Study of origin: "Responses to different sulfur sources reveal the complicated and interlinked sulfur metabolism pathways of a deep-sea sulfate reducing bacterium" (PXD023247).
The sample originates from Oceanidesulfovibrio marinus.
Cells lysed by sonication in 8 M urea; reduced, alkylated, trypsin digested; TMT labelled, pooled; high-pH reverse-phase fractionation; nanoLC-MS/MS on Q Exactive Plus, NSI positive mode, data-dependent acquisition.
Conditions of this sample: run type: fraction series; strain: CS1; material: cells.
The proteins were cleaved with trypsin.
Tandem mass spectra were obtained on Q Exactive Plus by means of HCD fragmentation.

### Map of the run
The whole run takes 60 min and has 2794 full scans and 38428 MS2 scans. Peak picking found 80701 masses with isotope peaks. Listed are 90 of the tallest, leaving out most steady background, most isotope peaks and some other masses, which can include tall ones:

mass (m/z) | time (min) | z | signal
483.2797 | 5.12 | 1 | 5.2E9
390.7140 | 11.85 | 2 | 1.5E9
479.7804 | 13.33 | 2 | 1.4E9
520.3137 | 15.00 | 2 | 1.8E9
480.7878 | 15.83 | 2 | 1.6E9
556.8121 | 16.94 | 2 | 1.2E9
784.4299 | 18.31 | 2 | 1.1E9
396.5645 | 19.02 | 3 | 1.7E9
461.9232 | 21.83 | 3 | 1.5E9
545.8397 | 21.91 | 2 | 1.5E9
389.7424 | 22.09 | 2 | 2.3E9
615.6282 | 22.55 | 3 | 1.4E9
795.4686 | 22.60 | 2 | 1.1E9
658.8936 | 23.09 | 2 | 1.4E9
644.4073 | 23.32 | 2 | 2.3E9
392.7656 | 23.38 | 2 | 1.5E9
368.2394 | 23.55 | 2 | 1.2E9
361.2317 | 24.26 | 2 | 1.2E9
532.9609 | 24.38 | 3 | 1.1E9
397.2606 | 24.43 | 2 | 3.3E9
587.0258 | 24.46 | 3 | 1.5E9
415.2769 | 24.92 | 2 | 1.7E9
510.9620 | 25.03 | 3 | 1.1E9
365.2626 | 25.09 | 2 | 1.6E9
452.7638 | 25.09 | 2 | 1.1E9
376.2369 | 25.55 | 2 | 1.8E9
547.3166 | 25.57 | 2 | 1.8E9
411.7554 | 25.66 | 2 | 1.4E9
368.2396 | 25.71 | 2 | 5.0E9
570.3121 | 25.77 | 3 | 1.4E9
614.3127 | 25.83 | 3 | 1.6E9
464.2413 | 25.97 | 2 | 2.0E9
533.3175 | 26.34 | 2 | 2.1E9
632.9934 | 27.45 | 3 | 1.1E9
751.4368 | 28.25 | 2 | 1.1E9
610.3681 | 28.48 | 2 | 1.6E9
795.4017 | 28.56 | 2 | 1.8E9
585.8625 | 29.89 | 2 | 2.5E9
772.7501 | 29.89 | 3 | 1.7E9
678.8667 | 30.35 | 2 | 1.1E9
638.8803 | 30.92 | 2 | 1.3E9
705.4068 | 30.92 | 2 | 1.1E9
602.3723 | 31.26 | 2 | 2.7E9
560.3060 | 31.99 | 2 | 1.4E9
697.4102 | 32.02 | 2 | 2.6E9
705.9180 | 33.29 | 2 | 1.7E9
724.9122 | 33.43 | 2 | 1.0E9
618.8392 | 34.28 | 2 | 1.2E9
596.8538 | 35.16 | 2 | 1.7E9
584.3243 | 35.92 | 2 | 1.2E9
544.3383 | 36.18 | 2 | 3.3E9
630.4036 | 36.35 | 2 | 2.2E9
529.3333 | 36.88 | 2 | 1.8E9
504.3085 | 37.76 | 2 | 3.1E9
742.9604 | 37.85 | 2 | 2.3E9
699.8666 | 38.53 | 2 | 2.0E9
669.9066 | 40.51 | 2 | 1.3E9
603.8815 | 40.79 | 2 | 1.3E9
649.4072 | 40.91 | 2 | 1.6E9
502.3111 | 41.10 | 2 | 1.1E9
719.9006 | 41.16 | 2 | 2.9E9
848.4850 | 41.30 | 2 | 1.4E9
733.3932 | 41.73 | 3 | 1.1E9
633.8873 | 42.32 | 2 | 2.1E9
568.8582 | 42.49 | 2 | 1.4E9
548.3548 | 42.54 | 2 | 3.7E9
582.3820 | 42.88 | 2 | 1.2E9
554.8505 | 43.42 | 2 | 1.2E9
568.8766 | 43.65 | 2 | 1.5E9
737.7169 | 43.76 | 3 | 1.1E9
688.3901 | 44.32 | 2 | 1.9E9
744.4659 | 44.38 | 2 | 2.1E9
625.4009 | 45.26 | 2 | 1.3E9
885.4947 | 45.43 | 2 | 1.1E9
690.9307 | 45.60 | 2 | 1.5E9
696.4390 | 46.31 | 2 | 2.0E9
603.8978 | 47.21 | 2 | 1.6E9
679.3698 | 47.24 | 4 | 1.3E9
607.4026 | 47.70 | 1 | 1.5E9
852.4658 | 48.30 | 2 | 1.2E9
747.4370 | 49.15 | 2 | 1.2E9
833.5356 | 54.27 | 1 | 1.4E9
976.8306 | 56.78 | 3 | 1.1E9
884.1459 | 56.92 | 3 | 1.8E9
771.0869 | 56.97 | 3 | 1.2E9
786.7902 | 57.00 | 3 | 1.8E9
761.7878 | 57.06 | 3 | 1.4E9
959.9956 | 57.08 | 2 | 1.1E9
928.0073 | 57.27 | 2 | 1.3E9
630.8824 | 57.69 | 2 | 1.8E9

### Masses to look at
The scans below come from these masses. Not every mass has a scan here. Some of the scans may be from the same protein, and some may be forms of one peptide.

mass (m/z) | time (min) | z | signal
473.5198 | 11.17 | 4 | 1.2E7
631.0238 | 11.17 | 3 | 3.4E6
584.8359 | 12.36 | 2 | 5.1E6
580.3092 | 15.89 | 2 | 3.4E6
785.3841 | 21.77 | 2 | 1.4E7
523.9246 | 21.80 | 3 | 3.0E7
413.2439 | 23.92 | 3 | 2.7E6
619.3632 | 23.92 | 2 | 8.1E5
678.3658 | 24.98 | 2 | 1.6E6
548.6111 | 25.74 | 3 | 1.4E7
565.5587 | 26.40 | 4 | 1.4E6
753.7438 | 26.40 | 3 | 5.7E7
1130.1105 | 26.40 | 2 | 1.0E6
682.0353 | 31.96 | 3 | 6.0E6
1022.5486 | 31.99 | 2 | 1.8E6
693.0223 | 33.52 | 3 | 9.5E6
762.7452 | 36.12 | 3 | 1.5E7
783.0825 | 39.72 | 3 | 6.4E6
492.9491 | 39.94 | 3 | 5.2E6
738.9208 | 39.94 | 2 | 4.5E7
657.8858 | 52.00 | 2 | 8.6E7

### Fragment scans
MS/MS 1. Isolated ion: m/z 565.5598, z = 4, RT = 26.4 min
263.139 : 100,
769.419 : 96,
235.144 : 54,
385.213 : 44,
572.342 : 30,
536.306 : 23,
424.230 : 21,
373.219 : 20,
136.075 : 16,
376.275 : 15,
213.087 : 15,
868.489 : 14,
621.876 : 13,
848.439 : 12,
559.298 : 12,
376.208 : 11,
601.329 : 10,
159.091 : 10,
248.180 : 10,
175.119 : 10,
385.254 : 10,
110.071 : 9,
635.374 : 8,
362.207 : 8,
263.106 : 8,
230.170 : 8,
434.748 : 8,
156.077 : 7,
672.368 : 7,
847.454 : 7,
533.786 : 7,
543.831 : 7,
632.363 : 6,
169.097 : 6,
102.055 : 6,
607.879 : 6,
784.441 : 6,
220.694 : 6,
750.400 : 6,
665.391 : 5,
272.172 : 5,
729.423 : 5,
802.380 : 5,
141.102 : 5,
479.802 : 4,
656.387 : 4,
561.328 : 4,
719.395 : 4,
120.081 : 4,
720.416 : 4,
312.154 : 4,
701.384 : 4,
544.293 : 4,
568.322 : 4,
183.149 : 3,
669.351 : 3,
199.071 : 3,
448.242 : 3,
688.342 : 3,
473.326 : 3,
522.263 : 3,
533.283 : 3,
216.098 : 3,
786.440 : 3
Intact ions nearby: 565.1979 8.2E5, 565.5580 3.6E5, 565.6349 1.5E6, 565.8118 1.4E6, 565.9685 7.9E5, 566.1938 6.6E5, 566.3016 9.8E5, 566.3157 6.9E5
Fragment matches: 175.119 y1 +R; 373.219 y3 +PT; 559.298 y4 +W; 688.342 y5 +E; 802.380 y6 +N; 479.802 b4^2; 543.831 b5^2 +Q; 572.342 b6^2 +G; 621.876 b7^2 +V; 665.391 b8^2 +S; 729.423 b9^2 +Q; 786.440 b10^2 +N; 656.387 b8-H2O^2; 720.416 b9-H2O^2; 102.055 Imm-E; 159.091 Imm-W; 230.170 whole tag
Rank 1: [+229.1629]-K[+229.1629]LEEQGVSQNEWPTR 99%
From: Type I-E CRISPR-associated protein Cas6/Cse3/CasE (cas6e, A0ABX6NEJ7)
Probable second peptide in the scan: [+229.1629]-M[+15.9949]ALASEPDVC[+57.0215]K[+229.1629] [z=3] - 376.275 y1; 448.242 b2; 536.306 y2; 561.328 b3; 632.363 b4; 635.374 y3; 719.395 b5; 750.400 y4; 847.454 y5; 848.439 b6

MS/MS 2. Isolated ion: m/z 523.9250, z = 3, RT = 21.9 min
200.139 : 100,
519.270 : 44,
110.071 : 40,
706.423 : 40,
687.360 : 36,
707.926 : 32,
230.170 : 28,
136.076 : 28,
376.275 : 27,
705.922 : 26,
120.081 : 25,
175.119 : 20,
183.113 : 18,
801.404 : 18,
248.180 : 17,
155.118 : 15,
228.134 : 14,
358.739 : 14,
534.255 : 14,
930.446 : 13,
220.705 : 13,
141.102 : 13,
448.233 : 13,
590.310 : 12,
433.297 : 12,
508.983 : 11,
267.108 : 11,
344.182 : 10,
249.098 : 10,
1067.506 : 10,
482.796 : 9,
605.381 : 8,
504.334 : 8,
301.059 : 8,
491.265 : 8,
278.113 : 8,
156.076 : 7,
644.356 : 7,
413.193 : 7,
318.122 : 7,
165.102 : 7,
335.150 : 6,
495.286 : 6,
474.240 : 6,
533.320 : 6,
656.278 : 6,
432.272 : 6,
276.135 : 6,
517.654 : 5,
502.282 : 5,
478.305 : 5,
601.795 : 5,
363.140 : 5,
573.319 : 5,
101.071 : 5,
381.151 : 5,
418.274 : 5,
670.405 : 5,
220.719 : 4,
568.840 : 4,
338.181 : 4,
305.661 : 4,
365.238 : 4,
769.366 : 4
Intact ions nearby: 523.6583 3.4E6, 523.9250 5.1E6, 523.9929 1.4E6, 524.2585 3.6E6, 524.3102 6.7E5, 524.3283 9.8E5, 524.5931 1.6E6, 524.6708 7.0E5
Fragment matches: 175.119 y1 +R; 335.150 y2 +C[+57.0215]; 448.233 y3 +L; 519.270 y4 +A; 590.310 y5 +A; 687.360 y6 +P; 344.182 y6^2; 801.404 y7 +N; 930.446 y8 +E; 1067.506 y9 +H; 534.255 y9^2; 228.134 b2 +NI; 769.366 b6; 318.122 y2-NH3; 200.139 a2; 249.098 int. HE-H2O; 267.108 int. HE; 276.135 int. FQ; 363.140 int. HEN-H2O; 381.151 int. HEN; 413.193 int. FQH; 101.071 Imm-Q; 110.071 Imm-H; 120.081 Imm-F
Rank 1: NIFQHENPAALC[+57.0215]R 99%
From: 2-amino-3,7-dideoxy-D-threo-hept-6-ulosonate synthase (DQK91_05050, A0A6P1ZKA1)

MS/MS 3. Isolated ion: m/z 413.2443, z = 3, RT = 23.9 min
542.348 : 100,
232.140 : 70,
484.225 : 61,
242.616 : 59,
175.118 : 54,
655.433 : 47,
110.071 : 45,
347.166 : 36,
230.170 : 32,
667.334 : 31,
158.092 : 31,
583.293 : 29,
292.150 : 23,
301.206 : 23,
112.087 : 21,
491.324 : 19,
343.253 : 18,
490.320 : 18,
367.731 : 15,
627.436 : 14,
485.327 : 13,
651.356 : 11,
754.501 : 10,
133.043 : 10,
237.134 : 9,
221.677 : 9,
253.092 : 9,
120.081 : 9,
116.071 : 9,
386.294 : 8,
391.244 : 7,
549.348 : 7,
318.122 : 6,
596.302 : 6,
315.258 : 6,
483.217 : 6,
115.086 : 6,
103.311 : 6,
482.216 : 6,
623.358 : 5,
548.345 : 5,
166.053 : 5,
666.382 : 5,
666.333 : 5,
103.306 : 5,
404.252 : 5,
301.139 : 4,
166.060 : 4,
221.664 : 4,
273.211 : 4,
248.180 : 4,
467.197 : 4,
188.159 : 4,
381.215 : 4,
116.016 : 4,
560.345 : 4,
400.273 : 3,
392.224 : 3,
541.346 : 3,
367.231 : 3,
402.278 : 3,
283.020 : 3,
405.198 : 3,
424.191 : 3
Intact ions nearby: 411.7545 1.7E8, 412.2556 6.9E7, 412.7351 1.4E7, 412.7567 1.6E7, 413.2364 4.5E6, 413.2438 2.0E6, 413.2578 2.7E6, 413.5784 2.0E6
Fragment matches: 175.118 y1 +R; 232.140 y2 +G; 347.166 y3 +D; 484.225 y4 +H; 242.616 y4^2; 583.293 y5 +V; 292.150 y5^2; 301.206 b1 +[+229.1629]-A; 485.327 b3 +LA; 542.348 b4 +G; 655.433 b5 +I; 754.501 b6 +V; 158.092 y1-NH3; 467.197 y4-NH3; 273.211 a1; 386.294 a2; 627.436 a5; 237.134 int. VH; 253.092 int. HD; 110.071 Imm-H; 112.087 Imm-R-NH3; 230.170 whole tag
Rank 1: [+229.1629]-ALAGIVHDGR 99%
From: 2-amino-3,7-dideoxy-D-threo-hept-6-ulosonate synthase (DQK91_05050, A0A6P1ZKA1)

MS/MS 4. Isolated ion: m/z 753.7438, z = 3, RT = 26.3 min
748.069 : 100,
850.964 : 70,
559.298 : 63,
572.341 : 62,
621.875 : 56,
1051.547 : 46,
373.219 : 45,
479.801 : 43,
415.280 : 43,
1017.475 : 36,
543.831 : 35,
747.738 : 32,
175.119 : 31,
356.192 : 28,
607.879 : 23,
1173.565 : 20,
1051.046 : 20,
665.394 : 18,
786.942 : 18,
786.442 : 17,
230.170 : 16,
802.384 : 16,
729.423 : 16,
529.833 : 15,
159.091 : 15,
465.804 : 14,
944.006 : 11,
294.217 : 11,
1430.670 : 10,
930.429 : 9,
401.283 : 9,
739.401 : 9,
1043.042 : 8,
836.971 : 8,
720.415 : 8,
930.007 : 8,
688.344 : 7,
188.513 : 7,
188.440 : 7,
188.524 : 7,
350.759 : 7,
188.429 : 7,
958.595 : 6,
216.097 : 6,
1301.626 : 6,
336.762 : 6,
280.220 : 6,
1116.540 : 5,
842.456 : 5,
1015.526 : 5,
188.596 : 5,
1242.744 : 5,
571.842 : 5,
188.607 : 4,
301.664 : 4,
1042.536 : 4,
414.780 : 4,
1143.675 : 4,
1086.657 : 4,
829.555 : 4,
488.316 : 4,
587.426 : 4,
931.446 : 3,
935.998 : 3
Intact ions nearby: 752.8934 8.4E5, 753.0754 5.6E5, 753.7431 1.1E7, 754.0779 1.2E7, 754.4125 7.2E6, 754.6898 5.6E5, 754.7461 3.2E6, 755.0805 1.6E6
The same neutral mass as scan 1, at another charge and at about the same time. Recurring here: scan 1's b8^2, b9^2, b10^2, y1, y3, y4, y5 and y6.
Fragment matches: 175.119 y1 +R; 373.219 y3 +PT; 559.298 y4 +W; 688.344 y5 +E; 802.384 y6 +N; 1017.475 y8 +SQ; 1116.540 y9 +V; 1173.565 y10 +G; 1301.626 y11 +Q; 1430.670 y12 +E; 587.426 b1 +[+229.1629]-K[+229.1629]; 294.217 b1^2; 350.759 b2^2 +L; 829.555 b3 +E; 415.280 b3^2; 958.595 b4 +E; 479.801 b4^2; 1086.657 b5 +Q; 543.831 b5^2; 1143.675 b6 +G; 572.341 b6^2; 1242.744 b7 +V; 621.875 b7^2; 665.394 b8^2 +S; 729.423 b9^2 +Q; 786.442 b10^2 +N; 850.964 b11^2 +E; 944.006 b12^2 +W; 356.192 y3-NH3; 720.415 b9-H2O^2; 842.456 b11-NH3^2; 747.738 precursor-H2O^3; 748.069 precursor-NH3^3; 216.097 int. SQ; 159.091 Imm-W; 230.170 whole tag; 786.942 b10^2 M+1
Rank 1: [+229.1629]-K[+229.1629]LEEQGVSQNEWPTR 99%
From: Type I-E CRISPR-associated protein Cas6/Cse3/CasE (cas6e, A0ABX6NEJ7)

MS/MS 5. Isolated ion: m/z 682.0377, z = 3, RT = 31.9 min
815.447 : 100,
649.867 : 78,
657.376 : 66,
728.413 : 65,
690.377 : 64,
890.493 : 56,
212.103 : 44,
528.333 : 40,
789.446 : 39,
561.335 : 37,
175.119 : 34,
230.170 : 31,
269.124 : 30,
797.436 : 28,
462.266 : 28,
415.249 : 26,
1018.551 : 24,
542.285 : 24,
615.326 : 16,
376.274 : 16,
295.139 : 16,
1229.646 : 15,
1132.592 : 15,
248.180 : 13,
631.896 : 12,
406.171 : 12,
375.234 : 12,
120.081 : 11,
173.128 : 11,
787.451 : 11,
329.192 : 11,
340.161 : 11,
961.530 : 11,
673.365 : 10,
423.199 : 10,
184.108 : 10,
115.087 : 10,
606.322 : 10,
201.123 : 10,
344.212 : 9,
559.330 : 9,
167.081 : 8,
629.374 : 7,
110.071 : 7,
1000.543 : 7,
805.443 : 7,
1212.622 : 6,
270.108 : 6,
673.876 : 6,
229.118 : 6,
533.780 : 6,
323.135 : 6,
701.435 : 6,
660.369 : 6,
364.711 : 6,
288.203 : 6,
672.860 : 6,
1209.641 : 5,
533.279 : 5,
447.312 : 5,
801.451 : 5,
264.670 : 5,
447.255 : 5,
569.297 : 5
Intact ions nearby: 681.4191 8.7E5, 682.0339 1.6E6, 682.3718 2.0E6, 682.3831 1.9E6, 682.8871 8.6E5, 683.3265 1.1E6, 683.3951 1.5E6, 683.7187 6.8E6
Fragment matches: 175.119 y1 +R; 288.203 y2 +L; 375.234 y3 +S; 462.266 y4 +S; 561.335 y5 +V; 690.377 y6 +E; 789.446 y7 +V; 890.493 y8 +T; 961.530 y9 +A; 1018.551 y10 +G; 1132.592 y11 +N; 1229.646 y12 +P; 615.326 y12^2; 344.212 b1 +[+229.1629]-N; 415.249 b2 +A; 528.333 b3 +I; 657.376 b4 +E; 728.413 b5 +A; 815.447 b6 +S; 1000.543 y10-H2O; 1212.622 y12-NH3; 606.322 y12-H2O^2; 797.436 b6-H2O; 787.451 a6; 173.128 int. TV-CO; 184.108 int. PN-CO; 201.123 int. TV; 212.103 int. PN; 229.118 int. VE; 269.124 int. PNG; 340.161 int. PNGA; 230.170 whole tag
Rank 1: [+229.1629]-NAIEASPNGATVEVSSLR 99%
From: histidine kinase (DQK91_16685, A0A6P1ZCE0)

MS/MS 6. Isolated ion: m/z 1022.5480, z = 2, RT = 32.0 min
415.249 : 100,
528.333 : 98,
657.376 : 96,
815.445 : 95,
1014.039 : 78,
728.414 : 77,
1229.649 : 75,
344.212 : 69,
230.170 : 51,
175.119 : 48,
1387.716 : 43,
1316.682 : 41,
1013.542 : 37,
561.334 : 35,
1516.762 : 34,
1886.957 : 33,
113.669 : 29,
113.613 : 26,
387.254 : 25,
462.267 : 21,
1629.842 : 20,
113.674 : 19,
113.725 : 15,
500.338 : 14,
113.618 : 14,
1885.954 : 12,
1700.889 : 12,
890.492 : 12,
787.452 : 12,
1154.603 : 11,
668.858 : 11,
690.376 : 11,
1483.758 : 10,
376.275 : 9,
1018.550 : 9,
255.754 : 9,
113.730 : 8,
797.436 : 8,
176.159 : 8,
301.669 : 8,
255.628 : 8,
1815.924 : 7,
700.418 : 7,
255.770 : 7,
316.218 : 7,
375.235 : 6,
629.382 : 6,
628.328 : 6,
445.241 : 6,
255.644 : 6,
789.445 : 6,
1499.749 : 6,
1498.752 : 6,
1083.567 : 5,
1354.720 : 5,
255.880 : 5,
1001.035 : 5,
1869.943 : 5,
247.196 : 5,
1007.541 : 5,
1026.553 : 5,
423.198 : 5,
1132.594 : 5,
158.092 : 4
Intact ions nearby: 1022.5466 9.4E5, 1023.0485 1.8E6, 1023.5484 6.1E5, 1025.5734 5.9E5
Same neutral mass as scan 5, in a different charge state and at about the same time. The peaks in common include that scan's y4, y5, y6, y7, y8, y10, y11 and y12.
Fragment matches: 175.119 y1 +R; 375.235 y3 +SL; 462.267 y4 +S; 561.334 y5 +V; 690.376 y6 +E; 789.445 y7 +V; 890.492 y8 +T; 1018.550 y10 +GA; 1132.594 y11 +N; 1229.649 y12 +P; 1316.682 y13 +S; 1387.716 y14 +A; 1516.762 y15 +E; 1629.842 y16 +I; 1700.889 y17 +A; 344.212 b1 +[+229.1629]-N; 415.249 b2 +A; 528.333 b3 +I; 657.376 b4 +E; 728.414 b5 +A; 815.445 b6 +S; 1083.567 b9 +PNG; 1154.603 b10 +A; 1354.720 b12 +TV; 1483.758 b13 +E; 158.092 y1-NH3; 445.241 y4-NH3; 1498.752 y15-H2O; 797.436 b6-H2O; 316.218 a1; 387.254 a2; 500.338 a3; 629.382 a4; 700.418 a5; 787.452 a6; 1013.542 precursor-H2O^2; 1014.039 precursor-NH3^2; 230.170 whole tag; 1499.749 y15-H2O M+1
Rank 1: [+229.1629]-NAIEASPNGATVEVSSLR 99%
From: histidine kinase (DQK91_16685, A0A6P1ZCE0)

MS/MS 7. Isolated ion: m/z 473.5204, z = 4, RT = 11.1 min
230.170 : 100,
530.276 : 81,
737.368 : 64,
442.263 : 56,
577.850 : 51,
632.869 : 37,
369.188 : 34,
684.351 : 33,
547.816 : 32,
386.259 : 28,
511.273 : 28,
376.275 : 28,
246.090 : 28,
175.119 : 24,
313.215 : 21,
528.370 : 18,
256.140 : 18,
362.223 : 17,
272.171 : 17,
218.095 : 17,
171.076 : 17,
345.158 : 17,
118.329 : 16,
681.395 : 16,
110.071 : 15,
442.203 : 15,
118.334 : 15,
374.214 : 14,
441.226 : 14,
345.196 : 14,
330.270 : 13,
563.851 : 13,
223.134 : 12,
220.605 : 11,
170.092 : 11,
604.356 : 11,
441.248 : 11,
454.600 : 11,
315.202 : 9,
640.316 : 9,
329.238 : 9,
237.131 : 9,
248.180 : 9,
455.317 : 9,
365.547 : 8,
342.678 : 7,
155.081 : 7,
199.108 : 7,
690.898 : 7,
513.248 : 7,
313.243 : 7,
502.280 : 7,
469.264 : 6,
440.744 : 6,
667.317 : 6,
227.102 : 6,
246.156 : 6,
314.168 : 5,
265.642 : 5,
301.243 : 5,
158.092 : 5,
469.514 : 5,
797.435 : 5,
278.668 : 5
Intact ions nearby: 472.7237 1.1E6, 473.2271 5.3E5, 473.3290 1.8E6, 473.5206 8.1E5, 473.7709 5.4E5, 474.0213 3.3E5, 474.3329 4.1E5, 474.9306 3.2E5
Fragment matches: 175.119 y1 +R; 246.156 y2 +A; 374.214 y3 +Q; 511.273 y4 +H; 256.140 y4^2; 640.316 y5 +E; 737.368 y6 +P; 369.188 y6^2; 547.816 y7^2 +K[+229.1629]; 365.547 y7^3; 604.356 y8^2 +I; 632.869 y9^2 +G; 681.395 y10^2 +P; 454.600 y10^3; 345.196 b1 +[+229.1629]-D; 530.276 b3 +QG; 684.351 b5 +PG; 797.435 b6 +I; 577.850 b7^2 +K[+229.1629]; 690.898 b9^2 +PE; 158.092 y1-NH3; 513.248 b3-NH3; 667.317 b5-NH3; 502.280 a3; 469.264 precursor-NH3^4; 155.081 int. GP; 199.108 int. PE-CO; 227.102 int. PE; 455.317 int. K[+229.1629]P; 528.370 int. GIK[+229.1629]; 110.071 Imm-H; 230.170 whole tag; 469.514 precursor-NH3^4 M+1
Rank 1: [+229.1629]-DQGPGIK[+229.1629]PEHQAR 99%
From: histidine kinase (DQK91_16685, A0A6P1ZCE0)

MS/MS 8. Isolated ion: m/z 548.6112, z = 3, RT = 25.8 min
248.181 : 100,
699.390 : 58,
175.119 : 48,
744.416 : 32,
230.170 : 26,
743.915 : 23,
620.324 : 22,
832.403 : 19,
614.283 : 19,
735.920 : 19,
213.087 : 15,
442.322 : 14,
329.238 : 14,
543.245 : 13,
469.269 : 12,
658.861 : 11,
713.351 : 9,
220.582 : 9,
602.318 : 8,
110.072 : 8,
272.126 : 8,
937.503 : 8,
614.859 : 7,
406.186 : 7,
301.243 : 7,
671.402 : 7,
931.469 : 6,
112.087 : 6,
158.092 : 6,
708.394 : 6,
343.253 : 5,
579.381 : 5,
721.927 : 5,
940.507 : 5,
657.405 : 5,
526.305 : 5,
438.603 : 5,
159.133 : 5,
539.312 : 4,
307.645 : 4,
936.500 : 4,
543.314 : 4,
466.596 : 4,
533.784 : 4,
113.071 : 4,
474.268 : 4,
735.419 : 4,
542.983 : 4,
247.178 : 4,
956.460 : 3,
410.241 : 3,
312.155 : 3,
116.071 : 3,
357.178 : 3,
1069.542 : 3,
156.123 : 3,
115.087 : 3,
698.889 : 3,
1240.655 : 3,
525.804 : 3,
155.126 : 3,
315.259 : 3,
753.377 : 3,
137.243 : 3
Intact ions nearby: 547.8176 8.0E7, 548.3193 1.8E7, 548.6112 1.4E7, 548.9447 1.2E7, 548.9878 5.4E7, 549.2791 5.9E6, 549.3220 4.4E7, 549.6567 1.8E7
Fragment matches: 175.119 y1 +R; 406.186 y3 +C[+57.0215]A; 543.245 y4 +H; 272.126 y4^2; 614.283 y5 +A; 307.645 y5^2; 713.351 y6 +V; 357.178 y6^2; 620.324 b4; 832.403 b6 +PD; 931.469 b7 +V; 158.092 y1-NH3; 602.318 b4-H2O; 312.155 int. PDV; 110.072 Imm-H; 112.087 Imm-R-NH3; 230.170 whole tag
Rank 1: [+229.1629]-DGFAPDVVAHC[+57.0215]AR 99%
From: 2-amino-3,7-dideoxy-D-threo-hept-6-ulosonate synthase (DQK91_05050, A0A6P1ZKA1)

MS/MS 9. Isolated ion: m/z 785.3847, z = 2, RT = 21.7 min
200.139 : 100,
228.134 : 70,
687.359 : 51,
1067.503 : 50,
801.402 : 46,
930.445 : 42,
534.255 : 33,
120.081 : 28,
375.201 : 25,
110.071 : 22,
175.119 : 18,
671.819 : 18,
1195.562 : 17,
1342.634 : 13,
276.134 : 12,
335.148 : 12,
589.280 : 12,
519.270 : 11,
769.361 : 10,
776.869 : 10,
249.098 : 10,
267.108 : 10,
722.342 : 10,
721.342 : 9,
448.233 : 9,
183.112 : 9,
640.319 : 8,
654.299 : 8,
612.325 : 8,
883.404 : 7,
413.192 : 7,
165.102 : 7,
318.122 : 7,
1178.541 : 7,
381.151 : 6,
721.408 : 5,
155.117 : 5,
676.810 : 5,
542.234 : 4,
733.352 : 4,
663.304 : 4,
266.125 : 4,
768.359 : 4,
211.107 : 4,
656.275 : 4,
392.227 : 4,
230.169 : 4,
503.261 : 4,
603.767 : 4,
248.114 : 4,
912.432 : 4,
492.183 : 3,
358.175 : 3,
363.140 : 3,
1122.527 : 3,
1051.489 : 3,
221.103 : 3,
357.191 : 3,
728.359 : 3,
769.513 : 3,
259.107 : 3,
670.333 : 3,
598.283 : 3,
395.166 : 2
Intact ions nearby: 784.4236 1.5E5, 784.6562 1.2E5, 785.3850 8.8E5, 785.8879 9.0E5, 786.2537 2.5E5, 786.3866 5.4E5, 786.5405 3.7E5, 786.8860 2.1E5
The same neutral mass as scan 2, in a different charge state and at about the same time. Shared peaks include scan 2's y2, y3, y4, y6, y7, y8, y9 and y9^2.
Fragment matches: 175.119 y1 +R; 335.148 y2 +C[+57.0215]; 448.233 y3 +L; 519.270 y4 +A; 687.359 y6 +PA; 801.402 y7 +N; 930.445 y8 +E; 1067.503 y9 +H; 534.255 y9^2; 1195.562 y10 +Q; 598.283 y10^2; 1342.634 y11 +F; 671.819 y11^2; 728.359 y12^2 +I; 228.134 b2 +NI; 375.201 b3 +F; 503.261 b4 +Q; 640.319 b5 +H; 769.361 b6 +E; 883.404 b7 +N; 1051.489 b9 +PA; 1122.527 b10 +A; 318.122 y2-NH3; 670.333 y6-NH3; 912.432 y8-H2O; 1178.541 y10-NH3; 589.280 y10-H2O^2; 663.304 y11-NH3^2; 211.107 b2-NH3; 357.191 b3-H2O; 358.175 b3-NH3; 200.139 a2; 612.325 a5; 776.869 precursor-NH3^2; 249.098 int. HE-H2O; 266.125 int. QH; 267.108 int. HE; 276.134 int. FQ; 363.140 int. HEN-H2O; 381.151 int. HEN; 395.166 int. QHE; 413.192 int. FQH; 542.234 int. FQHE; 110.071 Imm-H; 120.081 Imm-F
Rank 1: NIFQHENPAALC[+57.0215]R 99%
From: 2-amino-3,7-dideoxy-D-threo-hept-6-ulosonate synthase (DQK91_05050, A0A6P1ZKA1)

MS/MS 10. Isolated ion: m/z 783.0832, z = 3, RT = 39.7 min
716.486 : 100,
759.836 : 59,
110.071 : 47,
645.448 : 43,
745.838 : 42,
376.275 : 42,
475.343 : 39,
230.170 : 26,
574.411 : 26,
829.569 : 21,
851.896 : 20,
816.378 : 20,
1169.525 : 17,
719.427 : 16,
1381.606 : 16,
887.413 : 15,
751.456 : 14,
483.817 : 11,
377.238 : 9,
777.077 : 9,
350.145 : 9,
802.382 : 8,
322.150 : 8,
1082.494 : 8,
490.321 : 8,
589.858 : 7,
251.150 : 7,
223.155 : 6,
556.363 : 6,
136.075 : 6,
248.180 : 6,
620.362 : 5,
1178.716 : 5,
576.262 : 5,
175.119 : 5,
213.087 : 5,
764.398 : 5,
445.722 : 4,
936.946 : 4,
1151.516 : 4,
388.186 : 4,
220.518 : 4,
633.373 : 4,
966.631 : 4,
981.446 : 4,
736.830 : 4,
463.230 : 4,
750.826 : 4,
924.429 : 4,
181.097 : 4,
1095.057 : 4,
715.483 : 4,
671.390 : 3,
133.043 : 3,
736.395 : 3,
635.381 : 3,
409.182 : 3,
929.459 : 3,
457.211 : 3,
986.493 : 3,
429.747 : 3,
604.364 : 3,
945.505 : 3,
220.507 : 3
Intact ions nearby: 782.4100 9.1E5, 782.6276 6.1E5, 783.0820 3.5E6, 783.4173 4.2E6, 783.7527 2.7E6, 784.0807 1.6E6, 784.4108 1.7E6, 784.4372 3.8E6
Fragment matches: 376.275 y1 +K[+229.1629]; 475.343 y2 +V; 574.411 y3 +V; 645.448 y4 +A; 716.486 y5 +A; 829.569 y6 +I; 966.631 y7 +H; 483.817 y7^2; 1178.716 y9 +PD; 589.858 y9^2; 633.373 y10^2 +S; 929.459 y16^2; 377.238 b1 +[+229.1629]-F; 490.321 b2 +L; 604.364 b4 +GG; 764.398 b5 +C[+57.0215]; 924.429 b6 +C[+57.0215]; 981.446 b7 +G; 1082.494 b8 +T; 1169.525 b9 +S; 1381.606 b11 +PD; 759.836 b12^2 +H; 816.378 b13^2 +I; 851.896 b14^2 +A; 887.413 b15^2 +A; 936.946 b16^2 +V; 1151.516 b9-H2O; 750.826 b12-H2O^2; 736.395 a5; 777.077 precursor-H2O^3; 213.087 int. PD; 223.155 int. HI-CO; 251.150 int. HI; 350.145 int. PDH; 463.230 int. PDHI; 110.071 Imm-H; 133.043 Imm-C(cam); 230.170 whole tag
Rank 1: [+229.1629]-FLGGC[+57.0215]C[+57.0215]GTSPDHIAAVVK[+229.1629] 99%
From: Methionine synthase (E8L03_04845, A0ABX6NCH0)

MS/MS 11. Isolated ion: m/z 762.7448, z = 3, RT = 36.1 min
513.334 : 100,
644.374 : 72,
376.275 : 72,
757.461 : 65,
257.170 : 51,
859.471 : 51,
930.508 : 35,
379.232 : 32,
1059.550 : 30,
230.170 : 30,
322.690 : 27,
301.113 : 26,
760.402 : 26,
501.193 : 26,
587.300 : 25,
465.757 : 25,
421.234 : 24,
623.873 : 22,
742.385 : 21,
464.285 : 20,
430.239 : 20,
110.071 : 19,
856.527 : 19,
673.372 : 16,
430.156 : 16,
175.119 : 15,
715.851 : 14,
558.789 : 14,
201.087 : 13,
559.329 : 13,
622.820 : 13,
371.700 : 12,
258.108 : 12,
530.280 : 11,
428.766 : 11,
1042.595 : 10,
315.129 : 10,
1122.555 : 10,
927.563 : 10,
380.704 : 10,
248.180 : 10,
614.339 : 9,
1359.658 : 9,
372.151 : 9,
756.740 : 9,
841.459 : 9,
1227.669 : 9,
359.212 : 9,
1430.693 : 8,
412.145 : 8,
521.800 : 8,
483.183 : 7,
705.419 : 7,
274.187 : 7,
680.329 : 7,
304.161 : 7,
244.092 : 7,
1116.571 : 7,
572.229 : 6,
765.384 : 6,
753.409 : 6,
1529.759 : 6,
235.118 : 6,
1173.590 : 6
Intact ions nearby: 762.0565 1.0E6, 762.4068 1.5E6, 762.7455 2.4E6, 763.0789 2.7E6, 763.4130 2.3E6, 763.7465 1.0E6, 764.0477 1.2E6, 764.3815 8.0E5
Fragment matches: 376.275 y1 +K[+229.1629]; 513.334 y2 +H; 257.170 y2^2; 644.374 y3 +M; 322.690 y3^2; 757.461 y4 +L; 379.232 y4^2; 856.527 y5 +V; 428.766 y5^2; 927.563 y6 +A; 464.285 y6^2; 1042.595 y7 +N[+0.9840]; 521.800 y7^2; 1227.669 y10 +GGA; 614.339 y10^2; 359.212 b1 +[+229.1629]-E; 559.329 b3 +TV; 673.372 b4 +N; 760.402 b5 +S; 859.471 b6 +V; 930.508 b7 +A; 1059.550 b8 +E; 1116.571 b9 +G; 1173.590 b10 +G; 1359.658 b12 +AN[+0.9840]; 1430.693 b13 +A; 1529.759 b14 +V; 742.385 b5-H2O; 841.459 b6-H2O; 756.740 precursor-H2O^3; 201.087 int. AE; 244.092 int. EGG; 258.108 int. AEG; 301.113 int. GGAN[+0.9840]; 315.129 int. AEGG; 110.071 Imm-H; 230.170 whole tag
Rank 1: [+229.1629]-ETVNSVAEGGAN[+0.9840]AVLMHK[+229.1629] 99%
From: 2-amino-3,7-dideoxy-D-threo-hept-6-ulosonate synthase (DQK91_05050, A0A6P1ZKA1)

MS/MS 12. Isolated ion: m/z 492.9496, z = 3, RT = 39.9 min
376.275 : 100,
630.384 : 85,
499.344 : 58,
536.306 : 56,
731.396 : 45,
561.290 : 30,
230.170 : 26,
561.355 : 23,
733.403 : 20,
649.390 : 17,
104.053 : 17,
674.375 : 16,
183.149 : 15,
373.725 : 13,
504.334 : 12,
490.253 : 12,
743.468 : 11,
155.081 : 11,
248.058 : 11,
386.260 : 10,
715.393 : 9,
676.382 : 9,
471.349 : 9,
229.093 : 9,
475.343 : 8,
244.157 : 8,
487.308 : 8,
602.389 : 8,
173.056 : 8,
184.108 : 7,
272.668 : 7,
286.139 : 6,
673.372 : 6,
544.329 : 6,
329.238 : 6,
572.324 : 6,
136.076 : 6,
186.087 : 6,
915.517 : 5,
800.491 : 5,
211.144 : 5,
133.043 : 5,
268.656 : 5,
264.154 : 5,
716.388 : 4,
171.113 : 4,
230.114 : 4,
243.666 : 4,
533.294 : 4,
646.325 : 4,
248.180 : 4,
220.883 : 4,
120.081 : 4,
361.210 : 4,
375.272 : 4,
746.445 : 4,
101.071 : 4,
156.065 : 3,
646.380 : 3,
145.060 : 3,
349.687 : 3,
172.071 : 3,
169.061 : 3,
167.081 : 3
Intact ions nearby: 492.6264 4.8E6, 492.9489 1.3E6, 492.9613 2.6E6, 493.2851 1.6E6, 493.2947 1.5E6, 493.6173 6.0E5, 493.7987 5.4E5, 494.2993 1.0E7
Fragment matches: 376.275 y1 +K[+229.1629]; 536.306 y2 +C[+57.0215]; 268.656 y2^2; 649.390 y3 +L; 746.445 y4 +P; 373.725 y4^2; 361.210 b1 +[+229.1629]-M; 490.253 b2 +E; 561.290 b3 +A; 674.375 b4 +L; 731.396 b5 +G; 533.294 a3; 646.380 a4; 104.053 Imm-M; 133.043 Imm-C(cam); 230.170 whole tag
Rank 1: [+229.1629]-MEALGPLC[+57.0215]K[+229.1629] 99%
From: Methionine synthase (E8L03_04845, A0ABX6NCH0)

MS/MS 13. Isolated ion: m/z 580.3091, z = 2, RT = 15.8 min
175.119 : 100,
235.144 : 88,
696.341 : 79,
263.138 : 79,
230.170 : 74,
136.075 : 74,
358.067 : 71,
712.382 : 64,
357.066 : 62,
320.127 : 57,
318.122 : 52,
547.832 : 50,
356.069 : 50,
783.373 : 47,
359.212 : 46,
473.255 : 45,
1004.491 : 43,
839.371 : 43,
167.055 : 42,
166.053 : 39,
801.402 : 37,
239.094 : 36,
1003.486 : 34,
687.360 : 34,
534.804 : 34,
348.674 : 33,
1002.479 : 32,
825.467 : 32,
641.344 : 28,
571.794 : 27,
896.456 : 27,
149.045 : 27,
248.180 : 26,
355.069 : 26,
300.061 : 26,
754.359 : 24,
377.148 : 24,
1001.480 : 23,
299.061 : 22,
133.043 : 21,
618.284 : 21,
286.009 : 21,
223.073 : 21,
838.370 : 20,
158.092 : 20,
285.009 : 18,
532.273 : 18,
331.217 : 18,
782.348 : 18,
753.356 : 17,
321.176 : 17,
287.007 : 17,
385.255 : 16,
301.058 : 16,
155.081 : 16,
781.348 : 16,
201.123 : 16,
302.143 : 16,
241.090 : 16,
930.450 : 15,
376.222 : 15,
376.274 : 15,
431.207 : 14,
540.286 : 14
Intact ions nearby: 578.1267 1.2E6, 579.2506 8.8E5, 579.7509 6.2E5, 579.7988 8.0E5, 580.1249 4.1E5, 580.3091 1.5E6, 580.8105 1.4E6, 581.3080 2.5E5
Compared with scan 2, this peptide measures about 410.15 Da lighter. Recurring here: scan 2's y1, y6 and y7. Moved by the same mass: scan 2's b6 to 359.212 (b1 here).
Fragment matches: 175.119 y1 +R; 687.360 y6; 801.402 y7 +N; 359.212 b1 +[+229.1629]-E; 473.255 b2 +N; 641.344 b4 +PA; 712.382 b5 +A; 825.467 b6 +L; 158.092 y1-NH3; 318.122 y2-NH3; 431.207 y3-NH3; 331.217 a1; 571.794 precursor-NH3^2; 133.043 Imm-C(cam); 230.170 whole tag
Rank 1: [+229.1629]-ENPAALC[+57.0215]R 99%
From: 2-amino-3,7-dideoxy-D-threo-hept-6-ulosonate synthase (DQK91_05050, A0A6P1ZKA1)

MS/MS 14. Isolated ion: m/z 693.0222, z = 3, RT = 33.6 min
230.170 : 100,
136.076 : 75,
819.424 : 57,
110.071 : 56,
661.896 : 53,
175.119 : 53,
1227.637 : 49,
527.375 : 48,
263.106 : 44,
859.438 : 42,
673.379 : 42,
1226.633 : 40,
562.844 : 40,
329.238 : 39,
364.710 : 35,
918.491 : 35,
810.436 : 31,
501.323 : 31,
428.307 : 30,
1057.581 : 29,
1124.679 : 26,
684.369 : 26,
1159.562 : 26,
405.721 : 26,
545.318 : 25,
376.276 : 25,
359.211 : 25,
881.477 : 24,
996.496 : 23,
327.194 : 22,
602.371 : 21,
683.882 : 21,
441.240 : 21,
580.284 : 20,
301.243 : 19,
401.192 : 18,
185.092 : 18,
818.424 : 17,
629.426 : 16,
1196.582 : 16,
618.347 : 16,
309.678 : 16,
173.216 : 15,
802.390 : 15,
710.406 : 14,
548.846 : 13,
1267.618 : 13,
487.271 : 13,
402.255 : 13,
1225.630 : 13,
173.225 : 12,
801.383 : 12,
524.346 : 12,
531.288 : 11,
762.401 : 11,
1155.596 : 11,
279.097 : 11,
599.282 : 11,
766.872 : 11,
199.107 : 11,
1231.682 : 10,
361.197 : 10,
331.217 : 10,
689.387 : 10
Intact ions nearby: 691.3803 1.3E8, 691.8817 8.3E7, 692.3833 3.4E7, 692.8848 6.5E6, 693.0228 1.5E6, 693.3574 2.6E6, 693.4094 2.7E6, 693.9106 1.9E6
Fragment matches: 175.119 y1 +R; 361.197 y2 +W; 545.318 y4 +AL; 673.379 y5 +Q; 810.436 y6 +H; 405.721 y6^2; 881.477 y7 +A; 441.240 y7^2; 996.496 y8 +D; 1159.562 y9 +Y; 580.284 y9^2; 331.217 b1 +[+229.1629]-T; 402.255 b2 +A; 501.323 b3 +V; 602.371 b4 +T; 762.401 b5 +C[+57.0215]; 819.424 b6 +G; 918.491 b7 +V; 1196.582 b9 +YD; 1267.618 b10 +A; 766.872 b12^2 +HQ; 802.390 b13^2 +A; 279.097 int. YD; 110.071 Imm-H; 136.076 Imm-Y; 230.170 whole tag
Rank 1: [+229.1629]-TAVTC[+57.0215]GVYDAHQALWR 99%
From: Type I-E CRISPR-associated protein Cas6/Cse3/CasE (cas6e, A0ABX6NEJ7)

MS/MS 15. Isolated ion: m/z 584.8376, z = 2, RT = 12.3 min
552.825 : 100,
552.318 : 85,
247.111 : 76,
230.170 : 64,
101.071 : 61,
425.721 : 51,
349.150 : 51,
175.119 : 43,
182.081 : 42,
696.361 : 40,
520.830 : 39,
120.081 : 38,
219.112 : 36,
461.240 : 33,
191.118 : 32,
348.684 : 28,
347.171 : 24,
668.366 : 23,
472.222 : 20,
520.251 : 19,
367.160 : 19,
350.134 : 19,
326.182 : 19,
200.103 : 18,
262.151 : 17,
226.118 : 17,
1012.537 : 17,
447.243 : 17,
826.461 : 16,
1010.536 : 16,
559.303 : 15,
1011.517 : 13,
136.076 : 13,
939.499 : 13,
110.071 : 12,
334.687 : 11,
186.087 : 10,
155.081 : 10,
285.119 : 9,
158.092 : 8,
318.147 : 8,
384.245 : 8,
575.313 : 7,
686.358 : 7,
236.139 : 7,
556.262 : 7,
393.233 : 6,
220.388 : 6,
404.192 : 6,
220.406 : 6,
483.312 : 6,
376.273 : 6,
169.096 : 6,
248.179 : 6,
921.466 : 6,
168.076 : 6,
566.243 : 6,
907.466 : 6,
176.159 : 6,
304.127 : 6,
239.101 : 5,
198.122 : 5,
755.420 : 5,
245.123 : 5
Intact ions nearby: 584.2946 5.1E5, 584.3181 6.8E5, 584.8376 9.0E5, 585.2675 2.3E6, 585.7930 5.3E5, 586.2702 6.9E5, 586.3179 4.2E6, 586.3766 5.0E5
Fragment matches: 175.119 y1 +R; 236.139 y5^2; 686.358 y8 +ASG; 384.245 b2 +[+229.1629]-PG; 483.312 b3 +V; 755.420 b7; 826.461 b8 +A; 158.092 y1-NH3; 326.182 y3-NH3; 230.170 whole tag
Rank 1: [+229.1629]-PGVASGGAPAR 80%
From: Methionine synthase (E8L03_04845, A0ABX6NCH0), if the peptide is right

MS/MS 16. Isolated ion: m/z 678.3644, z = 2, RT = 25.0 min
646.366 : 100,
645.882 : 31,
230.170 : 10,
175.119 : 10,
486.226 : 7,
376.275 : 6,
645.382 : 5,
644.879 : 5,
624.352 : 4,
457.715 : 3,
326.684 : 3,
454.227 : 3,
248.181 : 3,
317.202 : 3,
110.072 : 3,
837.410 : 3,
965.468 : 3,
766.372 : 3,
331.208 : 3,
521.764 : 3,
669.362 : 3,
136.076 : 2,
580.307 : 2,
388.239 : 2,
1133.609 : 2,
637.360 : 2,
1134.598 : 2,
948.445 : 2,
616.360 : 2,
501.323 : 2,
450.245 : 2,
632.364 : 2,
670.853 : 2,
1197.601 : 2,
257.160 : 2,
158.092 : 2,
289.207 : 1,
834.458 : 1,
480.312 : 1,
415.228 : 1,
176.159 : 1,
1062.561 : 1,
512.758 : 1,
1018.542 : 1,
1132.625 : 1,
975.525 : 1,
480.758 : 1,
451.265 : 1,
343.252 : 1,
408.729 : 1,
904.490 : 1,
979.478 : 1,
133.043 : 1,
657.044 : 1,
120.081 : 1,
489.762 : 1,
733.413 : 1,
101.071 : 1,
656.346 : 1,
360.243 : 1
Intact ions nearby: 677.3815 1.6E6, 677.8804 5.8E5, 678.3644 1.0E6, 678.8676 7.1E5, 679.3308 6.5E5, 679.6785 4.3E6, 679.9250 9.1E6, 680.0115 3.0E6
Fragment matches: 175.119 y1 +R; 317.202 b1 +[+229.1629]-S; 388.239 b2 +A; 501.323 b3 +L; 632.364 b4 +M; 733.413 b5 +T; 834.458 b6 +T; 158.092 y1-NH3; 257.160 y2-NH3; 904.490 y8-CH4SO; 975.525 y9-CH4SO; 1018.542 b8-CH4SO; 289.207 a1; 360.243 a2; 646.366 precursor-CH4SO^2; 669.362 precursor-H2O^2; 230.170 whole tag
Rank 1: [+229.1629]-SALMTTTM[+15.9949]VR 85%
From: Methionine synthase (E8L03_04845, A0ABX6NCH0)

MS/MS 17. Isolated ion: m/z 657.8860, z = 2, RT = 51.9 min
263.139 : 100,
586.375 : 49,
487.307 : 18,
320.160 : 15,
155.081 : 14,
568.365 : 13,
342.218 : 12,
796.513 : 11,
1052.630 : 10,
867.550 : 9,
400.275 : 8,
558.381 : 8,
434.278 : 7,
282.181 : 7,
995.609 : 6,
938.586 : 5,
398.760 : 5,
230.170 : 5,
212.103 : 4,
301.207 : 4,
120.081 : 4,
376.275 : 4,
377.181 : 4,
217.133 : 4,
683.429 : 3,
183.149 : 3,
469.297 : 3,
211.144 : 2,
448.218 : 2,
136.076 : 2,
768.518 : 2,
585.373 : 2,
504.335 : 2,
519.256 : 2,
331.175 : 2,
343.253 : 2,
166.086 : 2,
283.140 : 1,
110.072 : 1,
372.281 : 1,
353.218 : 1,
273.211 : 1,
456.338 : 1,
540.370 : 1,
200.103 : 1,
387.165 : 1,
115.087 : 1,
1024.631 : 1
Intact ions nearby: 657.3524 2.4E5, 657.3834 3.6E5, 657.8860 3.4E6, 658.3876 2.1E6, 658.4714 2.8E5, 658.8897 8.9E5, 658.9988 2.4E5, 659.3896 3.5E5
Fragment matches: 166.086 y1 +F; 263.139 y2 +P; 320.160 y3 +G; 377.181 y4 +G; 448.218 y5 +A; 519.256 y6 +A; 301.207 b1 +[+229.1629]-A; 400.275 b2 +V; 487.307 b3 +S; 586.375 b4 +V; 683.429 b5 +P; 796.513 b6 +I; 867.550 b7 +A; 938.586 b8 +A; 995.609 b9 +G; 1052.630 b10 +G; 469.297 b3-H2O; 568.365 b4-H2O; 273.211 a1; 372.281 a2; 558.381 a4; 768.518 a6; 1024.631 a10; 155.081 int. GP; 183.149 int. PI-CO; 200.103 int. AAG; 211.144 int. PI; 212.103 int. GGP; 282.181 int. PIA; 283.140 int. AGGP; 353.218 int. PIAA; 120.081 Imm-F; 230.170 whole tag
Rank 1: [+229.1629]-AVSVPIAAGGPF 99%
From: Methionine synthase (E8L03_04845, A0ABX6NCH0)

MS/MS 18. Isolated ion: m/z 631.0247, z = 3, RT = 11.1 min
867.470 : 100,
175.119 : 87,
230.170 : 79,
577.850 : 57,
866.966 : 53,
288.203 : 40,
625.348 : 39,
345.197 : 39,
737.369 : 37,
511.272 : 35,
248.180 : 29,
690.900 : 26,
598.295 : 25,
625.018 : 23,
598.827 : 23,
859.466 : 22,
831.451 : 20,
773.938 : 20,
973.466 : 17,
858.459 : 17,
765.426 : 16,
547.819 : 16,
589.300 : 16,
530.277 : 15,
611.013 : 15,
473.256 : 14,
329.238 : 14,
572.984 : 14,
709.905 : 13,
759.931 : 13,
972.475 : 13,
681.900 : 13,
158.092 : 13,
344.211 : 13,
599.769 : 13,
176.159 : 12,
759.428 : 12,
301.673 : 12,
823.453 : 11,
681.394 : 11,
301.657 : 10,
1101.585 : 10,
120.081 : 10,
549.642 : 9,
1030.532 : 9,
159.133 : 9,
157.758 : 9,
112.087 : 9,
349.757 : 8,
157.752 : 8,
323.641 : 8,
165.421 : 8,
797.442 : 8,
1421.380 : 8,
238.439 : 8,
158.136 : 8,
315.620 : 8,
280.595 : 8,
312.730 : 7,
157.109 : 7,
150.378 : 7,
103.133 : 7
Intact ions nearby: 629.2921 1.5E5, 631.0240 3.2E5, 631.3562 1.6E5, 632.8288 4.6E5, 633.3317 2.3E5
The same neutral mass as scan 7, in a different charge state and at about the same time. Shared peaks include that scan's b6, b7^2, b9^2, y1, y4, y6, y7^2 and y10^2.
Fragment matches: 175.119 y1 +R; 511.272 y4 +HQA; 737.369 y6 +PE; 547.819 y7^2 +K[+229.1629]; 681.394 y10^2 +PGI; 709.905 y11^2 +G; 773.938 y12^2 +Q; 345.197 b1 +[+229.1629]-D; 473.256 b2 +Q; 530.277 b3 +G; 797.442 b6 +PGI; 577.850 b7^2 +K[+229.1629]; 690.900 b9^2 +PE; 759.428 b10^2 +H; 823.453 b11^2 +Q; 157.109 y1-H2O; 158.092 y1-NH3; 765.426 y12-NH3^2; 681.900 b9-H2O^2; 625.018 precursor-H2O^3; 625.348 precursor-NH3^3; 112.087 Imm-R-NH3; 230.170 whole tag; 759.931 b10^2 M+1
Rank 1: [+229.1629]-DQGPGIK[+229.1629]PEHQAR 99%
From: histidine kinase (DQK91_16685, A0A6P1ZCE0)

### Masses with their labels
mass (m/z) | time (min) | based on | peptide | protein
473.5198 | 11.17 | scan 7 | [+229.1629]-DQGPGIK[+229.1629]PEHQAR | histidine kinase (A0A6P1ZCE0)
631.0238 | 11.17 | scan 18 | [+229.1629]-DQGPGIK[+229.1629]PEHQAR | histidine kinase (A0A6P1ZCE0)
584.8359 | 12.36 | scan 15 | [+229.1629]-PGVASGGAPAR (uncertain) | Methionine synthase (A0ABX6NCH0), if the peptide is right
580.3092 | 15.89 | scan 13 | [+229.1629]-ENPAALC[+57.0215]R | 2-amino-3,7-dideoxy-D-threo-hept-6-ulosonate synthase (A0A6P1ZKA1)
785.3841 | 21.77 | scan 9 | NIFQHENPAALC[+57.0215]R | 2-amino-3,7-dideoxy-D-threo-hept-6-ulosonate synthase (A0A6P1ZKA1)
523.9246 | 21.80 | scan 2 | NIFQHENPAALC[+57.0215]R | 2-amino-3,7-dideoxy-D-threo-hept-6-ulosonate synthase (A0A6P1ZKA1)
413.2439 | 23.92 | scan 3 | [+229.1629]-ALAGIVHDGR | 2-amino-3,7-dideoxy-D-threo-hept-6-ulosonate synthase (A0A6P1ZKA1)
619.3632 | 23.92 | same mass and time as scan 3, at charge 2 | [+229.1629]-ALAGIVHDGR | 2-amino-3,7-dideoxy-D-threo-hept-6-ulosonate synthase (A0A6P1ZKA1)
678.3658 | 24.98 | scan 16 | [+229.1629]-SALMTTTM[+15.9949]VR | Methionine synthase (A0ABX6NCH0)
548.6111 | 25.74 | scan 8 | [+229.1629]-DGFAPDVVAHC[+57.0215]AR | 2-amino-3,7-dideoxy-D-threo-hept-6-ulosonate synthase (A0A6P1ZKA1)
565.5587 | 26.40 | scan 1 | [+229.1629]-K[+229.1629]LEEQGVSQNEWPTR | cas6e
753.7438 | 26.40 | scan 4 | [+229.1629]-K[+229.1629]LEEQGVSQNEWPTR | cas6e
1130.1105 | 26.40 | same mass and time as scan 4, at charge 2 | [+229.1629]-K[+229.1629]LEEQGVSQNEWPTR | cas6e
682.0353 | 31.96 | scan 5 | [+229.1629]-NAIEASPNGATVEVSSLR | histidine kinase (A0A6P1ZCE0)
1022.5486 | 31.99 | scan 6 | [+229.1629]-NAIEASPNGATVEVSSLR | histidine kinase (A0A6P1ZCE0)
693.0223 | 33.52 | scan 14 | [+229.1629]-TAVTC[+57.0215]GVYDAHQALWR | cas6e
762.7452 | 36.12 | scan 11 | [+229.1629]-ETVNSVAEGGAN[+0.9840]AVLMHK[+229.1629] | 2-amino-3,7-dideoxy-D-threo-hept-6-ulosonate synthase (A0A6P1ZKA1)
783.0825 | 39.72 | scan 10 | [+229.1629]-FLGGC[+57.0215]C[+57.0215]GTSPDHIAAVVK[+229.1629] | Methionine synthase (A0ABX6NCH0)
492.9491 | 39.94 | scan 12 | [+229.1629]-MEALGPLC[+57.0215]K[+229.1629] | Methionine synthase (A0ABX6NCH0)
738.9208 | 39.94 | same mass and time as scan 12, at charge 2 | [+229.1629]-MEALGPLC[+57.0215]K[+229.1629] | Methionine synthase (A0ABX6NCH0)
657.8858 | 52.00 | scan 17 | [+229.1629]-AVSVPIAAGGPF | Methionine synthase (A0ABX6NCH0)

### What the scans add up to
- Scans 1, 4 and 14: 2 peptides of Type I-E CRISPR-associated protein Cas6/Cse3/CasE (cas6e, A0ABX6NEJ7). These scans cover residues 12-27 and 112-126 of its 217 residues.
- Scans 2, 3, 8, 9, 11 and 13: 5 peptides of 2-amino-3,7-dideoxy-D-threo-hept-6-ulosonate synthase (DQK91_05050, A0A6P1ZKA1). These scans cover residues 42-59, 154-166 and 232-254 of its 268 residues.
- Scans 5, 6, 7 and 18: 2 peptides of histidine kinase (DQK91_16685, A0A6P1ZCE0). These scans cover residues 237-254 and 265-277 of its 331 residues.
- Scans 10, 12, 16 and 17: 4 peptides of Methionine synthase (E8L03_04845, A0ABX6NCH0). These scans cover residues 248-265, 288-299, 404-412 and 724-733 of its 791 residues. Scan 15 may belong here too.